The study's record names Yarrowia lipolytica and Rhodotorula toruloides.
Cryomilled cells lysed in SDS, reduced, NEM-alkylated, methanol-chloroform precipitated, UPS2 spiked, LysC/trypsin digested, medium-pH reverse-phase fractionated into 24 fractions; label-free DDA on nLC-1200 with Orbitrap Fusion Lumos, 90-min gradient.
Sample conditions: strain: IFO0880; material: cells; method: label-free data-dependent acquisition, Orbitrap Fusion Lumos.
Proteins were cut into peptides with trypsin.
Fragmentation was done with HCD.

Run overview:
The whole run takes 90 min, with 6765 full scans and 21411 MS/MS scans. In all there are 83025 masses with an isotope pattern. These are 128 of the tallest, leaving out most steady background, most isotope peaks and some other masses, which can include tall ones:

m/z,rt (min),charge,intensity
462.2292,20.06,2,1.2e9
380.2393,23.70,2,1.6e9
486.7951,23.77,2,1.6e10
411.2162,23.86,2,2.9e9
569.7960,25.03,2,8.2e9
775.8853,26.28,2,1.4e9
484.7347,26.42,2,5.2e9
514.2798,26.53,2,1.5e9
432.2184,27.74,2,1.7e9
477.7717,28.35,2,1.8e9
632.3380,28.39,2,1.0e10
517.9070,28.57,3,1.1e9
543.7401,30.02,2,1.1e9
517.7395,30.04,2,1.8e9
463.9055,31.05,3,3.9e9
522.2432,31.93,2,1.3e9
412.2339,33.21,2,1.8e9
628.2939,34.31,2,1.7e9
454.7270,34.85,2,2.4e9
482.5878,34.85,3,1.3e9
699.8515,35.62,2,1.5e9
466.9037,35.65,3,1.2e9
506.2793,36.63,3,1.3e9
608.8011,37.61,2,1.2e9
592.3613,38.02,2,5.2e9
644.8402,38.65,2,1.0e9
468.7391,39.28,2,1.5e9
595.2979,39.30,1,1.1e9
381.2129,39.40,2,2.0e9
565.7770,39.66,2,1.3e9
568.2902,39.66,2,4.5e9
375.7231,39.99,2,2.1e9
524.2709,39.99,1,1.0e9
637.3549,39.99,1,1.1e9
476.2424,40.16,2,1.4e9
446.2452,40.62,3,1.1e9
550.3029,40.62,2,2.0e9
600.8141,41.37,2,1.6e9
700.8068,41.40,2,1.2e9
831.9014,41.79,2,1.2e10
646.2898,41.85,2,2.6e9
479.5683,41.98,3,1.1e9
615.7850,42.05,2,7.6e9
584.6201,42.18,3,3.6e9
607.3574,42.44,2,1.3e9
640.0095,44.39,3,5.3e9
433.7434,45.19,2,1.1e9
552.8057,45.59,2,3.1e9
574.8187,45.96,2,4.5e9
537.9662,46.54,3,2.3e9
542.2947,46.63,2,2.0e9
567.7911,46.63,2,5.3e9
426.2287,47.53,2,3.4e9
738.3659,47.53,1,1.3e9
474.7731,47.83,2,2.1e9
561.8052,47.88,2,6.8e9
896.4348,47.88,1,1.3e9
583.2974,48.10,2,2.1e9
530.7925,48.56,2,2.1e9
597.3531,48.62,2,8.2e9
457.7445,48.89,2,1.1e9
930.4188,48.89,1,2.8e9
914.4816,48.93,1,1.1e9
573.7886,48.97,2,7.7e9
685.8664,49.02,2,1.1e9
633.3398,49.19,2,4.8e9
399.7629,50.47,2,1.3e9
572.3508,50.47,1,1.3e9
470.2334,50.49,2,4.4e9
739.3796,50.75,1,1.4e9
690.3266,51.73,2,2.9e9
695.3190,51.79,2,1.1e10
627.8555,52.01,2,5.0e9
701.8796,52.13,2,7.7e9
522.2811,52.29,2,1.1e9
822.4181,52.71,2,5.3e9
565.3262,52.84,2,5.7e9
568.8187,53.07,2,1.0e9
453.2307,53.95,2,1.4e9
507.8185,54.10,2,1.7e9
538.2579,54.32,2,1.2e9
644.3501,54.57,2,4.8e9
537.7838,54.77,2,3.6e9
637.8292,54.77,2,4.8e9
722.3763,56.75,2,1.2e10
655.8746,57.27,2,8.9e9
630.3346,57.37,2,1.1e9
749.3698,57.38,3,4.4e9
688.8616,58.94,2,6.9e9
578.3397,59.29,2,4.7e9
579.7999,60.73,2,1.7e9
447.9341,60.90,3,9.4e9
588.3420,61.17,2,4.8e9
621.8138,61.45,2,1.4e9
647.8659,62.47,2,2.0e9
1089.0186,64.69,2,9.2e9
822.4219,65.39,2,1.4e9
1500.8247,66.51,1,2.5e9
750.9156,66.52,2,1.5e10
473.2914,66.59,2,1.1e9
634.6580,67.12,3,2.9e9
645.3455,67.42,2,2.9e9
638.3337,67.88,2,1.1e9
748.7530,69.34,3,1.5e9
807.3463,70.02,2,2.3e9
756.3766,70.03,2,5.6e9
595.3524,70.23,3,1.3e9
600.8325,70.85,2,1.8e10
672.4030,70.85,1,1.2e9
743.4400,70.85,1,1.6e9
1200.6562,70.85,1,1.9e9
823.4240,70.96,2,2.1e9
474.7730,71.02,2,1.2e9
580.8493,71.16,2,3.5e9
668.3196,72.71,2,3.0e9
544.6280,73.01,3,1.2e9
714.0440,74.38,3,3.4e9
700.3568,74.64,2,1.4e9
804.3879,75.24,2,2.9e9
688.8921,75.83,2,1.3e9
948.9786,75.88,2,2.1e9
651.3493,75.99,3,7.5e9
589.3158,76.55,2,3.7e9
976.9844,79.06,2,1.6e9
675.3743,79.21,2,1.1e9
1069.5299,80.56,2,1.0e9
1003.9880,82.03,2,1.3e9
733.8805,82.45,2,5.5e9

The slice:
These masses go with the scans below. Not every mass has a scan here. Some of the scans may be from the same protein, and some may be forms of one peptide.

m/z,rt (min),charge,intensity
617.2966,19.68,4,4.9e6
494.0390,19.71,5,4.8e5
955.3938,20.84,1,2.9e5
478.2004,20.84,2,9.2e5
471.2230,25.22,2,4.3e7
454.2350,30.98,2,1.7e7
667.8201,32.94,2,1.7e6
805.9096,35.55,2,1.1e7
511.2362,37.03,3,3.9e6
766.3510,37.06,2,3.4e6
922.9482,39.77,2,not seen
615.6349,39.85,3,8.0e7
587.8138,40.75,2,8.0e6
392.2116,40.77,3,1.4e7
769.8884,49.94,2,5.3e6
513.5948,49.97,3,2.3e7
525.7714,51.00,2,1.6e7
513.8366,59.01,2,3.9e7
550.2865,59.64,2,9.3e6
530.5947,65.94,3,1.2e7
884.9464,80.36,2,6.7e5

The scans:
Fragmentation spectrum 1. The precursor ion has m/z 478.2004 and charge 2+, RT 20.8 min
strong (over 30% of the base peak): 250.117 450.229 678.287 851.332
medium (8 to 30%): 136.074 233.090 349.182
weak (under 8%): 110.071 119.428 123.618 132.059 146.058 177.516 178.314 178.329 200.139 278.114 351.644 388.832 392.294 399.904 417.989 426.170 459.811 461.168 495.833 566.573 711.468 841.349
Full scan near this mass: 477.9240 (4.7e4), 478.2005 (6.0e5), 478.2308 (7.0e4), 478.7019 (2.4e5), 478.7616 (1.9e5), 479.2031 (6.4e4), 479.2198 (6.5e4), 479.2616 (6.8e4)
Fragment assignments: y3+ 349.18, y4+ 450.23, y5+ 678.29, y6+ 841.35, b2+ 278.11, a2+ 250.12, Y immonium 136.07
Sequence: NYC[+125.0477]TSSR
Posterior probability: 95%
From: Cullin-1 (AAT19DRAFT_10797, A0A2S9ZY05)

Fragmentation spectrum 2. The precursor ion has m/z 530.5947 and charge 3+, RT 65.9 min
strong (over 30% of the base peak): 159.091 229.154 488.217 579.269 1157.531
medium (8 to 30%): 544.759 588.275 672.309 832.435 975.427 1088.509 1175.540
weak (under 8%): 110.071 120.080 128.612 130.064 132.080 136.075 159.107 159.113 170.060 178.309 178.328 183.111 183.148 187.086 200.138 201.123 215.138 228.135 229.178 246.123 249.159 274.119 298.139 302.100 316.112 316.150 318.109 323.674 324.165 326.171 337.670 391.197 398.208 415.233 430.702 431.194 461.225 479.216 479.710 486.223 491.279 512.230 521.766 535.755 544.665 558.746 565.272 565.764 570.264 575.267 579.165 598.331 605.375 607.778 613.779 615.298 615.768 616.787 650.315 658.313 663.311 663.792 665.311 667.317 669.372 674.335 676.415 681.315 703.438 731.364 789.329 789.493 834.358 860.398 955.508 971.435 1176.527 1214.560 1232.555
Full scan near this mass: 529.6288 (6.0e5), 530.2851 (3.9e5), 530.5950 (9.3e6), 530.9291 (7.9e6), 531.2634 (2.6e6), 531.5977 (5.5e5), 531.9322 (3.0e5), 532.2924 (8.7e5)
Fragment assignments: y2+ 229.15, y3+ 415.23, b3+ 324.17, b4+ 461.23, b5+ 575.27, b6+ 674.34, b6++ 337.67, b8+ 860.40, b8++ 430.70, b9+ 975.43, b9++ 488.22, b10+ 1088.51, b10++ 544.76, b11+ 1175.54, b11++ 588.28, b12++ 681.32, b9-H2O++ 479.22, b10-H2O++ 535.76, b11-H2O+ 1157.53, b11-H2O++ 579.27, b12-H2O++ 672.31, a2+ 159.11, int(LS-H2O) 183.11, int(LS) 201.12, int(SW-CO) 246.12, int(SW) 274.12, int(DLS-H2O) 298.14, int(GED) 302.10, int(DLS) 316.15, H immonium 110.07, W immonium 159.09
Sequence: SVHHNVGEDLSWPL
Posterior probability: 99%
From: BY PROTMAP: gi|472581701|gb|EMS19424.1| aldehyde dehydrogenase, mitochondrial [Rhodosporidium toruloides NP11] gi|647398335|emb|CDR42149.1| RHTO0S06e10352g1_1 [Rhodosporidium toruloides] (FGENESH: predicted gene_3.594, A0A0K3CCJ4)

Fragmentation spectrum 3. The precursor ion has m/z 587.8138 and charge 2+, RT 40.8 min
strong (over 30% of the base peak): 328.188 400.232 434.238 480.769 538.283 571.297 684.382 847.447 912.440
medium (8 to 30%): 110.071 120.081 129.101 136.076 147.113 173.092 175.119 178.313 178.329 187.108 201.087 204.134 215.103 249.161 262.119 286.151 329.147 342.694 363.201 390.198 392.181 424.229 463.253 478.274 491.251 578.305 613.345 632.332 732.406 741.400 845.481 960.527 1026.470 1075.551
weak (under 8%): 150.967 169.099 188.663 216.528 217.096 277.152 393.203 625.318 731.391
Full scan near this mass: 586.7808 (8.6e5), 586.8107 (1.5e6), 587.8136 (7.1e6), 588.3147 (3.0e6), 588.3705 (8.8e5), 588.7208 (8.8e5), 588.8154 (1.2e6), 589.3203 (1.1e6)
Fragment assignments: y1+ 175.12, y3+ 363.20, y4+ 434.24, y5+ 571.30, y5++ 286.15, y6+ 684.38, y6++ 342.69, y7+ 847.45, y7++ 424.23, y8+ 960.53, y8++ 480.77, y9+ 1075.55, y9++ 538.28, b2+ 215.10, b3+ 328.19, b4+ 491.25, b6+ 741.40, a2+ 187.11, int(DLY) 392.18, H immonium 110.07, Y immonium 136.08
Sequence: VDLYLHASTR
Posterior probability: 99%
From: Cullin-1 (AAT19DRAFT_10797, A0A2S9ZY05)

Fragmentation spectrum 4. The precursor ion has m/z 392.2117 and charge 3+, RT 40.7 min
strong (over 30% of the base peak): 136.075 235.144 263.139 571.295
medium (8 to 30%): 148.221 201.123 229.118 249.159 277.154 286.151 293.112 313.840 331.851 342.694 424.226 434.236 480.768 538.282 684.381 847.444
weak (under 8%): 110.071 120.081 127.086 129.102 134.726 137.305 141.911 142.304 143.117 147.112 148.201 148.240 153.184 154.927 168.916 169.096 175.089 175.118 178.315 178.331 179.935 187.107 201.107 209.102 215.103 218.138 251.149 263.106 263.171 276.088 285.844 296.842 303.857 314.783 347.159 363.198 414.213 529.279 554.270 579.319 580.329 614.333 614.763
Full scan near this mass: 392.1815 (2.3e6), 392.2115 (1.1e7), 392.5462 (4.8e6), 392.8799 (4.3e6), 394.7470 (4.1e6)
The same neutral mass as scan 3, at another charge and at about the same time. Shared peaks include scan 3's y5+, y5++, y6+, y6++, y7+, y7++, y8++ and y9++.
Fragment assignments: y1+ 175.12, y3+ 363.20, y4+ 434.24, y5+ 571.30, y5++ 286.15, y6+ 684.38, y6++ 342.69, y7+ 847.44, y7++ 424.23, y8++ 480.77, y9++ 538.28, b2+ 215.10, y5-NH3+ 554.27, y9-H2O++ 529.28, a2+ 187.11, int(DL-CO) 201.12, int(HA) 209.10, int(DL) 229.12, int(LY-CO) 249.16, int(LH) 251.15, int(LY) 277.15, int(YLH) 414.21, H immonium 110.07, Y immonium 136.08
Sequence: VDLYLHASTR
Posterior probability: 99%
From: Cullin-1 (AAT19DRAFT_10797, A0A2S9ZY05)

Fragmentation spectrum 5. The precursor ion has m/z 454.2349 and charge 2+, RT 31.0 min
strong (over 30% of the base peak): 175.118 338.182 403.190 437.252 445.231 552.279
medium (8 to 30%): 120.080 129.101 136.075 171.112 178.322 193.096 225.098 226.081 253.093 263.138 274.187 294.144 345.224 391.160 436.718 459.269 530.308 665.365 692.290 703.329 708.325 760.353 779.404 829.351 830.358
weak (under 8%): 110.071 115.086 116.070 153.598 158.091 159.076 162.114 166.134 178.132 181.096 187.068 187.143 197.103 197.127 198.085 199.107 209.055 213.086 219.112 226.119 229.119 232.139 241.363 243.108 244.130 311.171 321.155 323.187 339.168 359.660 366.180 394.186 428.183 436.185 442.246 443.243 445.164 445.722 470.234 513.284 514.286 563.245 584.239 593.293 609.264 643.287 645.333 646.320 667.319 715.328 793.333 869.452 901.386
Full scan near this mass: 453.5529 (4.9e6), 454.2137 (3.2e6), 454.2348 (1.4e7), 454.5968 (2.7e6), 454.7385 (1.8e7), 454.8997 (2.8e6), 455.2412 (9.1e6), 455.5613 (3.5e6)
Fragment assignments: y1+ 175.12, y2+ 338.18, y3+ 437.25, y4+ 552.28, y5+ 665.37, y6+ 779.40, b2+ 243.11, y1-NH3+ 158.09, y2-NH3+ 321.16, b2-H2O+ 225.10, b2-NH3+ 226.08, b3-NH3+ 339.17, precursor-H2O++ 445.23, precursor-NH3++ 445.72, int(LD) 229.12, int(VY) 263.14, Y immonium 136.08
Sequence: QNLDVYR
Posterior probability: 95%
From: Cullin-1 (AAT19DRAFT_10797, A0A2S9ZY05)

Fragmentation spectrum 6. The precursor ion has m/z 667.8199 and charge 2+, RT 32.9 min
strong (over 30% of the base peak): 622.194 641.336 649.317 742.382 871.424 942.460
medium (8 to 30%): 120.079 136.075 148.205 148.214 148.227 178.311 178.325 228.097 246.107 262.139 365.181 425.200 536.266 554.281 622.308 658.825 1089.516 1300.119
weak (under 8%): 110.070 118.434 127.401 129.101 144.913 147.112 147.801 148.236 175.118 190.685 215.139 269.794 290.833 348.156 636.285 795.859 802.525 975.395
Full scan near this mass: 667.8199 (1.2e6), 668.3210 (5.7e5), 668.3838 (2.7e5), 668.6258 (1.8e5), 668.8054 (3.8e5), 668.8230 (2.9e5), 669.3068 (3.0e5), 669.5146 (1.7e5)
Fragment assignments: y1+ 175.12, y6+ 641.34, y7+ 742.38, y8+ 871.42, y9+ 942.46, b3+ 246.11, y10-H2O++ 536.27, b3-H2O+ 228.10, int(FAE) 348.16, F immonium 120.08
Sequence: SSAFAETPSPANR
Posterior probability: 99%
From: Cell wall surface anchor family protein (FGENESH: predicted gene_12.136, A0A0K3CNQ7)

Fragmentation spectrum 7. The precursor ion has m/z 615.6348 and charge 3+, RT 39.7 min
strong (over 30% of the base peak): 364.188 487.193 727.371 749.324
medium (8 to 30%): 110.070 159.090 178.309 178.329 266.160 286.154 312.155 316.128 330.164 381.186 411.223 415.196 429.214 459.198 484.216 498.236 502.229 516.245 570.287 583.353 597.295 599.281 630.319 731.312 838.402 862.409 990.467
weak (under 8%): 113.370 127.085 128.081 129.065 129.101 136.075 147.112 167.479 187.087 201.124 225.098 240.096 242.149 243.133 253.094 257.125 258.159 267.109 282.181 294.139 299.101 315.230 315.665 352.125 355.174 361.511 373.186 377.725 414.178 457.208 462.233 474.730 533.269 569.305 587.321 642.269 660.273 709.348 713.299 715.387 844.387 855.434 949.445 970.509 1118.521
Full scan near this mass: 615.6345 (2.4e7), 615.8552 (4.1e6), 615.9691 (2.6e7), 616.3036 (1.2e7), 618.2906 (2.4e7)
Fragment assignments: y1+ 147.11, y5+ 462.23, y6+ 533.27, y7+ 630.32, y7++ 315.67, y8+ 727.37, y8++ 364.19, y9+ 855.43, b2+ 267.11, b3+ 414.18, b6+ 749.32, b7+ 862.41, b8+ 990.47, b9+ 1118.52, y1-H2O+ 129.10, y6-NH3+ 516.25, y9-NH3+ 838.40, b5-H2O+ 660.27, b6-H2O+ 731.31, b7-H2O+ 844.39, b10-H2O++ 599.28, int(LQ) 242.15, int(QQ) 257.13, int(SGGN) 316.13, int(PASGGN) 484.22, H immonium 110.07, Y immonium 136.08
Sequence: EHFYTALQQPPASGGNK
Posterior probability: 99%
From: Cullin-1 (AAT19DRAFT_10797, A0A2S9ZY05)

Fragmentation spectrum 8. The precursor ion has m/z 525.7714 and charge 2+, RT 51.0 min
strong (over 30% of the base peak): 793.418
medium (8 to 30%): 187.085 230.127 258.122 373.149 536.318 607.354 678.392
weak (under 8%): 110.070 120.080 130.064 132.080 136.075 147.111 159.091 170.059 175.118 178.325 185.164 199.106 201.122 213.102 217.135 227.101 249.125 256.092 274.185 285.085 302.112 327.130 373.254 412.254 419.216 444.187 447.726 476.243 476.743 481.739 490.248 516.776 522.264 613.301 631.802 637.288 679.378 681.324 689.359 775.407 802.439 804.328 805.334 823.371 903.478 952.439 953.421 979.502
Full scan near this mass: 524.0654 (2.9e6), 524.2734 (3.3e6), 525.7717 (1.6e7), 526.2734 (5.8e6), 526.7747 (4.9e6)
Fragment assignments: y1+ 175.12, y2+ 274.19, y3+ 373.25, y4+ 536.32, y5+ 607.35, y6+ 678.39, y7+ 793.42, y8+ 979.50, y8++ 490.25, b2+ 258.12, b3+ 373.15, b4+ 444.19, y7-H2O+ 775.41, y8-NH3++ 481.74, a2+ 230.13, int(WD) 302.11, Y immonium 136.08, W immonium 159.09
Sequence: AWDAAYVVR
Posterior probability: 99%
From: Proteophosphoglycan 5 (FGENESH: predicted gene_13.32, A0A0K3CT12)

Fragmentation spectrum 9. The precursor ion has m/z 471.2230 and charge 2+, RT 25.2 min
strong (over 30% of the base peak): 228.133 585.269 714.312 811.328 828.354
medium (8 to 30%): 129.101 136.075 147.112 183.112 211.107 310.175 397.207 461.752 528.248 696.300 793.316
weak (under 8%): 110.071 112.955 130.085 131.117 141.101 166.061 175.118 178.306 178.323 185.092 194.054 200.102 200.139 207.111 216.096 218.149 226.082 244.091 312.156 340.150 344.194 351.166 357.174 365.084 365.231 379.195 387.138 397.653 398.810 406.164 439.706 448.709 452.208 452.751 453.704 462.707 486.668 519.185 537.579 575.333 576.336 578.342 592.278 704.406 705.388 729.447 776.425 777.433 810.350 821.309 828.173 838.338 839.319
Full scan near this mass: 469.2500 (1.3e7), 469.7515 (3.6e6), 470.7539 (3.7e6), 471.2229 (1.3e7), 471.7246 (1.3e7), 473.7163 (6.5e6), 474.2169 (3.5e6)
Fragment assignments: y1+ 147.11, y2+ 310.18, y3+ 397.21, y4+ 528.25, y5+ 585.27, y6+ 714.31, y7+ 828.35, b2+ 228.13, b3+ 357.17, y1-H2O+ 129.10, y1-NH3+ 130.09, y3-H2O+ 379.20, y6-H2O+ 696.30, y7-H2O+ 810.35, y7-NH3+ 811.33, y7-NH3++ 406.16, b2-NH3+ 211.11, b3-NH3+ 340.15, a2+ 200.14, precursor-NH3++ 462.71, int(NE-CO) 216.10, int(NE-H2O) 226.08, int(NE) 244.09, Y immonium 136.08
Sequence: LNEGMSYK
Posterior probability: 99%
From: Cullin-1 (AAT19DRAFT_10797, A0A2S9ZY05)

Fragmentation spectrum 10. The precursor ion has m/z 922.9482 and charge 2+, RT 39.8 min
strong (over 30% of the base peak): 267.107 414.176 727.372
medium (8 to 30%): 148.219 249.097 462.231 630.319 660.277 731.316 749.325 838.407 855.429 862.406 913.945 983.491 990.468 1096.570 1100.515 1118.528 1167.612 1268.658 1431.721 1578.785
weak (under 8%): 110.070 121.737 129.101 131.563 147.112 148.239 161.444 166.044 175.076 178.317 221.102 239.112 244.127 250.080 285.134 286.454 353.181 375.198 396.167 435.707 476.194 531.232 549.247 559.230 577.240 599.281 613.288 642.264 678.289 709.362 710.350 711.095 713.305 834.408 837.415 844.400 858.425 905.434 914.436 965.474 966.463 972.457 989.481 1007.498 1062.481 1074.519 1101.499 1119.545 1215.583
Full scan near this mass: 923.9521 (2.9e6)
The same neutral mass as scan 7, in a different charge state and at about the same time. Recurring here: that scan's b7+, b8+, b9+, y1+, y5+, y7+, y8+ and y9+.
Fragment assignments: y1+ 147.11, y4+ 375.20, y5+ 462.23, y7+ 630.32, y8+ 727.37, y9+ 855.43, y10+ 983.49, y11+ 1096.57, y12+ 1167.61, y13+ 1268.66, y14+ 1431.72, y15+ 1578.79, y16++ 858.43, b2+ 267.11, b3+ 414.18, b4+ 577.24, b5+ 678.29, b6+ 749.33, b7+ 862.41, b8+ 990.47, b9+ 1118.53, b10+ 1215.58, y1-H2O+ 129.10, y2-NH3+ 244.13, y7-NH3+ 613.29, y8-H2O+ 709.36, y8-NH3+ 710.35, y9-H2O+ 837.42, y9-NH3+ 838.41, y10-H2O+ 965.47, y10-NH3+ 966.46, b2-H2O+ 249.10, b3-H2O+ 396.17, b4-H2O+ 559.23, b5-H2O+ 660.28, b6-H2O+ 731.32, b7-H2O+ 844.40, b8-H2O+ 972.46, b9-H2O+ 1100.52, b9-NH3+ 1101.50, b10-H2O++ 599.28, a2+ 239.11, a4+ 549.25, a7+ 834.41, precursor-H2O++ 913.95, precursor-NH3++ 914.44, int(HF) 285.13, int(PPAS) 353.18, H immonium 110.07
Sequence: EHFYTALQQPPASGGNK
Posterior probability: 99%
From: Cullin-1 (AAT19DRAFT_10797, A0A2S9ZY05)

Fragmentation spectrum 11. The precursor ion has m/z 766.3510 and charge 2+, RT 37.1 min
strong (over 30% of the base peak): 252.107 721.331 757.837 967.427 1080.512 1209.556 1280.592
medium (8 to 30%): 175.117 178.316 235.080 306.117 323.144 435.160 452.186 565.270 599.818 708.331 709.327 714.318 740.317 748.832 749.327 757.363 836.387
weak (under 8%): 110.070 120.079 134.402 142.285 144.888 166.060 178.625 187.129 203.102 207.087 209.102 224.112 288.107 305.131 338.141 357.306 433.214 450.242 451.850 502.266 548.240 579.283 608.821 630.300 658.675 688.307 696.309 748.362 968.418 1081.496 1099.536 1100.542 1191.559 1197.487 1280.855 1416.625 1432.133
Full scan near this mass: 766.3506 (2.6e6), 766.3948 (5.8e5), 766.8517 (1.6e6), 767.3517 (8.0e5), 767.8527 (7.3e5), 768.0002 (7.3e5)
Fragment assignments: y1+ 175.12, y3+ 450.24, y4+ 579.28, y5+ 708.33, y6+ 836.39, y7+ 967.43, y8+ 1080.51, y9+ 1209.56, y10+ 1280.59, y11++ 709.33, b2+ 252.11, b3+ 323.14, b4+ 452.19, b5+ 565.27, b6+ 696.31, y3-NH3+ 433.21, y9-H2O+ 1191.56, b2-NH3+ 235.08, b3-H2O+ 305.13, b3-NH3+ 306.12, b4-NH3+ 435.16, b5-NH3+ 548.24, a2+ 224.11, precursor-NH3++ 757.84, int(HA) 209.10, int(HAE) 338.14, H immonium 110.07, F immonium 120.08
Sequence: NHAEIMQEEFQR
Posterior probability: 99%
From: Cullin-1 (AAT19DRAFT_10797, A0A2S9ZY05)

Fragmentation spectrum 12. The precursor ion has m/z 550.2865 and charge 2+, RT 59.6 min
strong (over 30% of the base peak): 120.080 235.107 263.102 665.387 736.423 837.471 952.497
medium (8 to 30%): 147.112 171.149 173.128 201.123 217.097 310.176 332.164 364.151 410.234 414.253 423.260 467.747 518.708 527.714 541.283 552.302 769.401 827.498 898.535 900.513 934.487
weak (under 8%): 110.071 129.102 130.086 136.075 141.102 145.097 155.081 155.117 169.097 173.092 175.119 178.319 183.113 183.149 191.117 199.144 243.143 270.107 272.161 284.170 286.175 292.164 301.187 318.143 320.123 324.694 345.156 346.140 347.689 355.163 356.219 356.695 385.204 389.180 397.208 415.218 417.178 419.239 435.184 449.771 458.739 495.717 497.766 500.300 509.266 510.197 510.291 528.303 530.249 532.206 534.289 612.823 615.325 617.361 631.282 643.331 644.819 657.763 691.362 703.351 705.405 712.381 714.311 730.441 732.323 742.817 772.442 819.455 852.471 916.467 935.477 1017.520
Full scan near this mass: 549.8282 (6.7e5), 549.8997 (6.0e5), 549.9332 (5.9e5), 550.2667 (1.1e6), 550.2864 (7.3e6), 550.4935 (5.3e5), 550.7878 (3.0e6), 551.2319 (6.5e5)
Fragment assignments: y1+ 147.11, y2+ 310.18, y3+ 423.26, y4+ 552.30, y5+ 665.39, y6+ 736.42, y7+ 837.47, y7++ 419.24, y8+ 952.50, b2+ 263.10, b3+ 364.15, b4+ 435.18, y1-H2O+ 129.10, y1-NH3+ 130.09, y2-H2O+ 292.16, y4-H2O+ 534.29, y7-H2O+ 819.46, y7-H2O++ 410.23, y8-H2O+ 934.49, y8-NH3+ 935.48, y8-H2O++ 467.75, b3-H2O+ 346.14, b4-H2O+ 417.18, a2+ 235.11, precursor-H2O++ 541.28, int(TA-CO) 145.10, int(TA-H2O) 155.08, int(TA) 173.09, int(TAL) 286.18, int(LEL) 356.22, int(TALE) 415.22, F immonium 120.08, Y immonium 136.08
Sequence: FDTALELYK
Posterior probability: 99%
From: Proteophosphoglycan 5 (FGENESH: predicted gene_13.32, A0A0K3CT12)

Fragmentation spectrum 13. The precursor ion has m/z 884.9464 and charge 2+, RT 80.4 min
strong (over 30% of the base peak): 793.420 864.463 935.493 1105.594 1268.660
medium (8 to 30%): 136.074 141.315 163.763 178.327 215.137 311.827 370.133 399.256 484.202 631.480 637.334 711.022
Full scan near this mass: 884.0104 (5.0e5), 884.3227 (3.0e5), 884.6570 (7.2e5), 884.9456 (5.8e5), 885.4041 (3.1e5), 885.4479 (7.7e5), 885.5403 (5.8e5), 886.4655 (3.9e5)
Fragment assignments: y6+ 637.33, y8+ 793.42, y9+ 864.46, y10+ 935.49, y12+ 1105.59, y13+ 1268.66, b4-H2O+ 370.13, b5-NH3+ 484.20, Y immonium 136.07
Sequence: ANDSIYGLAAGVFTGNAK
Posterior probability: 90%
From: BY PROTMAP: gi|472581701|gb|EMS19424.1| aldehyde dehydrogenase, mitochondrial [Rhodosporidium toruloides NP11] gi|647398335|emb|CDR42149.1| RHTO0S06e10352g1_1 [Rhodosporidium toruloides] (FGENESH: predicted gene_3.594, A0A0K3CCJ4)

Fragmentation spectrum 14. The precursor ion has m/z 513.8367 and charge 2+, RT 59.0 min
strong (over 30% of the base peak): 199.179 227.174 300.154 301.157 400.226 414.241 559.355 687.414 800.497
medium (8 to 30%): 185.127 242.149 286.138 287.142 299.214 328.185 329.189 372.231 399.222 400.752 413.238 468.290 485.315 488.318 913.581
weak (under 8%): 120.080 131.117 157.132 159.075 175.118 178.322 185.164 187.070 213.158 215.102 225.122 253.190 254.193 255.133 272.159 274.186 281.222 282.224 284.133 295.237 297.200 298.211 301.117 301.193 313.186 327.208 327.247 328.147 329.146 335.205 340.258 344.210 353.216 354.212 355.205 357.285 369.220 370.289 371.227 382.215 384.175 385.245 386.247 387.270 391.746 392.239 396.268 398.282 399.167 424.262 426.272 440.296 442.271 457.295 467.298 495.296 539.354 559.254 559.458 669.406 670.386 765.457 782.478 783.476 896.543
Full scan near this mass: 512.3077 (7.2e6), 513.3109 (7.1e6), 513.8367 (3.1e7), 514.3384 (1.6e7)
Fragment assignments: y1+ 175.12, y2+ 274.19, y3+ 387.27, y4+ 488.32, y5+ 559.36, y6+ 687.41, y6++ 344.21, y7+ 800.50, y7++ 400.75, y8+ 913.58, y8++ 457.30, b2+ 227.17, b3+ 340.26, b5+ 539.35, y6-H2O+ 669.41, y6-NH3+ 670.39, y6-H2O++ 335.21, y7-H2O+ 782.48, y7-NH3+ 783.48, y7-H2O++ 391.75, y7-NH3++ 392.24, a2+ 199.18, int(IV-CO) 185.16, int(IV) 213.16, int(IQ) 242.15, int(IQA) 313.19, int(ATIV) 385.25, int(LIQA) 426.27
Sequence: ILIQATIVR
Posterior probability: 99%
From: Cullin-1 (AAT19DRAFT_10797, A0A2S9ZY05)

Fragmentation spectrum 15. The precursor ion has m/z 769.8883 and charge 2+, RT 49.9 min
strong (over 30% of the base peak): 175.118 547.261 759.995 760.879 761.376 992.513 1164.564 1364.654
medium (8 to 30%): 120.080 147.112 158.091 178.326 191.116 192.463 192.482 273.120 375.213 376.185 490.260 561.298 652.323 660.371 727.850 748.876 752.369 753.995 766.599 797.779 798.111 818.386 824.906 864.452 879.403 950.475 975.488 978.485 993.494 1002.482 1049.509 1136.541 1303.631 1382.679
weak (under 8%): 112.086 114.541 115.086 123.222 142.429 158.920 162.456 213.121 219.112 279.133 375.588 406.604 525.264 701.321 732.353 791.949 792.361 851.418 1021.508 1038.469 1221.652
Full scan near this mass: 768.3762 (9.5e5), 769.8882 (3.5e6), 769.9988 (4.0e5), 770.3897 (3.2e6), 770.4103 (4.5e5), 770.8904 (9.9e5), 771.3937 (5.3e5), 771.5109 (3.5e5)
Fragment assignments: y1+ 175.12, y4+ 490.26, y5+ 561.30, y6+ 660.37, y8+ 864.45, y9+ 992.51, y11+ 1164.56, b2+ 219.11, b3+ 375.21, b5+ 547.26, b7+ 732.35, b8+ 879.40, b9+ 978.49, b10+ 1049.51, b10++ 525.26, b11+ 1136.54, b13+ 1364.65, y1-NH3+ 158.09, y2-NH3+ 273.12, y9-NH3+ 975.49, y12-NH3+ 1303.63, y12-NH3++ 652.32, a2+ 191.12, a8+ 851.42, precursor-H2O++ 760.88, precursor-NH3++ 761.38, R-NH3 immonium 112.09, F immonium 120.08
Sequence: AFRGDQGFVASLDR
Posterior probability: 99%
From: Cullin-1 (AAT19DRAFT_10797, A0A2S9ZY05)

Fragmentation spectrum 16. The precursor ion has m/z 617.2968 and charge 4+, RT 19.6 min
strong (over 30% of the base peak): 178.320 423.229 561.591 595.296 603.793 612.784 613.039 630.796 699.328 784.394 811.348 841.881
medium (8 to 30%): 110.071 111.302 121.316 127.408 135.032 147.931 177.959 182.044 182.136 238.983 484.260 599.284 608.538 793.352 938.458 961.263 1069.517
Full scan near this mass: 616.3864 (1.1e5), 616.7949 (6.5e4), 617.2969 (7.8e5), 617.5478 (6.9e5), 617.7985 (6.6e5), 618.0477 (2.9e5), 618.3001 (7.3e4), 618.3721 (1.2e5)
Fragment assignments: y8++ 423.23, y12++ 630.80, y13++ 699.33, y15++ 793.35, y16++ 841.88, y16+++ 561.59, b5+ 484.26, b8+ 784.39, b10+ 938.46, b11+ 1069.52, b12++ 603.79, b16++ 811.35, precursor-H2O++++ 612.78, precursor-NH3++++ 613.04, H immonium 110.07
Sequence: RGVNGVNSPGMHNEGDAASRPTSR
Posterior probability: 90%
From: Cell wall surface anchor family protein (FGENESH: predicted gene_12.136, A0A0K3CNQ7)

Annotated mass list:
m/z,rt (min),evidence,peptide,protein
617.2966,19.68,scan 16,RGVNGVNSPGMHNEGDAASRPTSR,Cell wall surface anchor family protein (A0A0K3CNQ7)
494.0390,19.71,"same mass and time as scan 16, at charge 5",RGVNGVNSPGMHNEGDAASRPTSR,Cell wall surface anchor family protein (A0A0K3CNQ7)
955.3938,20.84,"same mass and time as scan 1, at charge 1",NYC[+125.0477]TSSR,Cullin-1 (A0A2S9ZY05)
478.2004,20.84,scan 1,NYC[+125.0477]TSSR,Cullin-1 (A0A2S9ZY05)
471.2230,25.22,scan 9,LNEGMSYK,Cullin-1 (A0A2S9ZY05)
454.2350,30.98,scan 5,QNLDVYR,Cullin-1 (A0A2S9ZY05)
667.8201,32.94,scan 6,SSAFAETPSPANR,Cell wall surface anchor family protein (A0A0K3CNQ7)
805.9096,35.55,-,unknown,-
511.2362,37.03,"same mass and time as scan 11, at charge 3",NHAEIMQEEFQR,Cullin-1 (A0A2S9ZY05)
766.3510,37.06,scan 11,NHAEIMQEEFQR,Cullin-1 (A0A2S9ZY05)
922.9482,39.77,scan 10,EHFYTALQQPPASGGNK,Cullin-1 (A0A2S9ZY05)
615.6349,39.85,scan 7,EHFYTALQQPPASGGNK,Cullin-1 (A0A2S9ZY05)
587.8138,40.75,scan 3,VDLYLHASTR,Cullin-1 (A0A2S9ZY05)
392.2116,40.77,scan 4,VDLYLHASTR,Cullin-1 (A0A2S9ZY05)
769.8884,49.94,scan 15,AFRGDQGFVASLDR,Cullin-1 (A0A2S9ZY05)
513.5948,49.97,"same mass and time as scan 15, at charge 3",AFRGDQGFVASLDR,Cullin-1 (A0A2S9ZY05)
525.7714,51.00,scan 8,AWDAAYVVR,Proteophosphoglycan 5 (A0A0K3CT12)
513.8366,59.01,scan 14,ILIQATIVR,Cullin-1 (A0A2S9ZY05)
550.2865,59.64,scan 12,FDTALELYK,Proteophosphoglycan 5 (A0A0K3CT12)
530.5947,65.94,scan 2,SVHHNVGEDLSWPL,"BY PROTMAP: gi|472581701|gb|EMS19424.1| aldehyde dehydrogenase, mitochondrial [Rhodosporidium toruloides NP11] gi|647398335|emb|CDR42149.1| RHTO0S06e10352g1_1 [Rhodosporidium toruloides] (A0A0K3CCJ4)"
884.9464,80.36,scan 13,ANDSIYGLAAGVFTGNAK,"BY PROTMAP: gi|472581701|gb|EMS19424.1| aldehyde dehydrogenase, mitochondrial [Rhodosporidium toruloides NP11] gi|647398335|emb|CDR42149.1| RHTO0S06e10352g1_1 [Rhodosporidium toruloides] (A0A0K3CCJ4)"

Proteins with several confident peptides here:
- Scans 1, 3, 4, 5, 7, 9, 10, 11, 14 and 15: 8 peptides of Cullin-1 (AAT19DRAFT_10797, A0A2S9ZY05). These scans cover residues 31-38, 49-55, 164-180, 223-229, 275-284, 298-309, 403-416 and 742-750 of its 809 residues.
- Scans 2 and 13: 2 peptides of BY PROTMAP: gi|472581701|gb|EMS19424.1| aldehyde dehydrogenase, mitochondrial [Rhodosporidium toruloides NP11] gi|647398335|emb|CDR42149.1| RHTO0S06e10352g1_1 [Rhodosporidium toruloides] (FGENESH: predicted gene_3.594, A0A0K3CCJ4). These scans cover residues 458-475 and 528-541 of its 541 residues.
- Scans 6 and 16: 2 peptides of Cell wall surface anchor family protein (FGENESH: predicted gene_12.136, A0A0K3CNQ7). These scans cover residues 1003-1026 and 1110-1122 of its 1423 residues.
- Scans 8 and 12: 2 peptides of Proteophosphoglycan 5 (FGENESH: predicted gene_13.32, A0A0K3CT12). These scans cover residues 652-660 and 933-941 of its 1859 residues.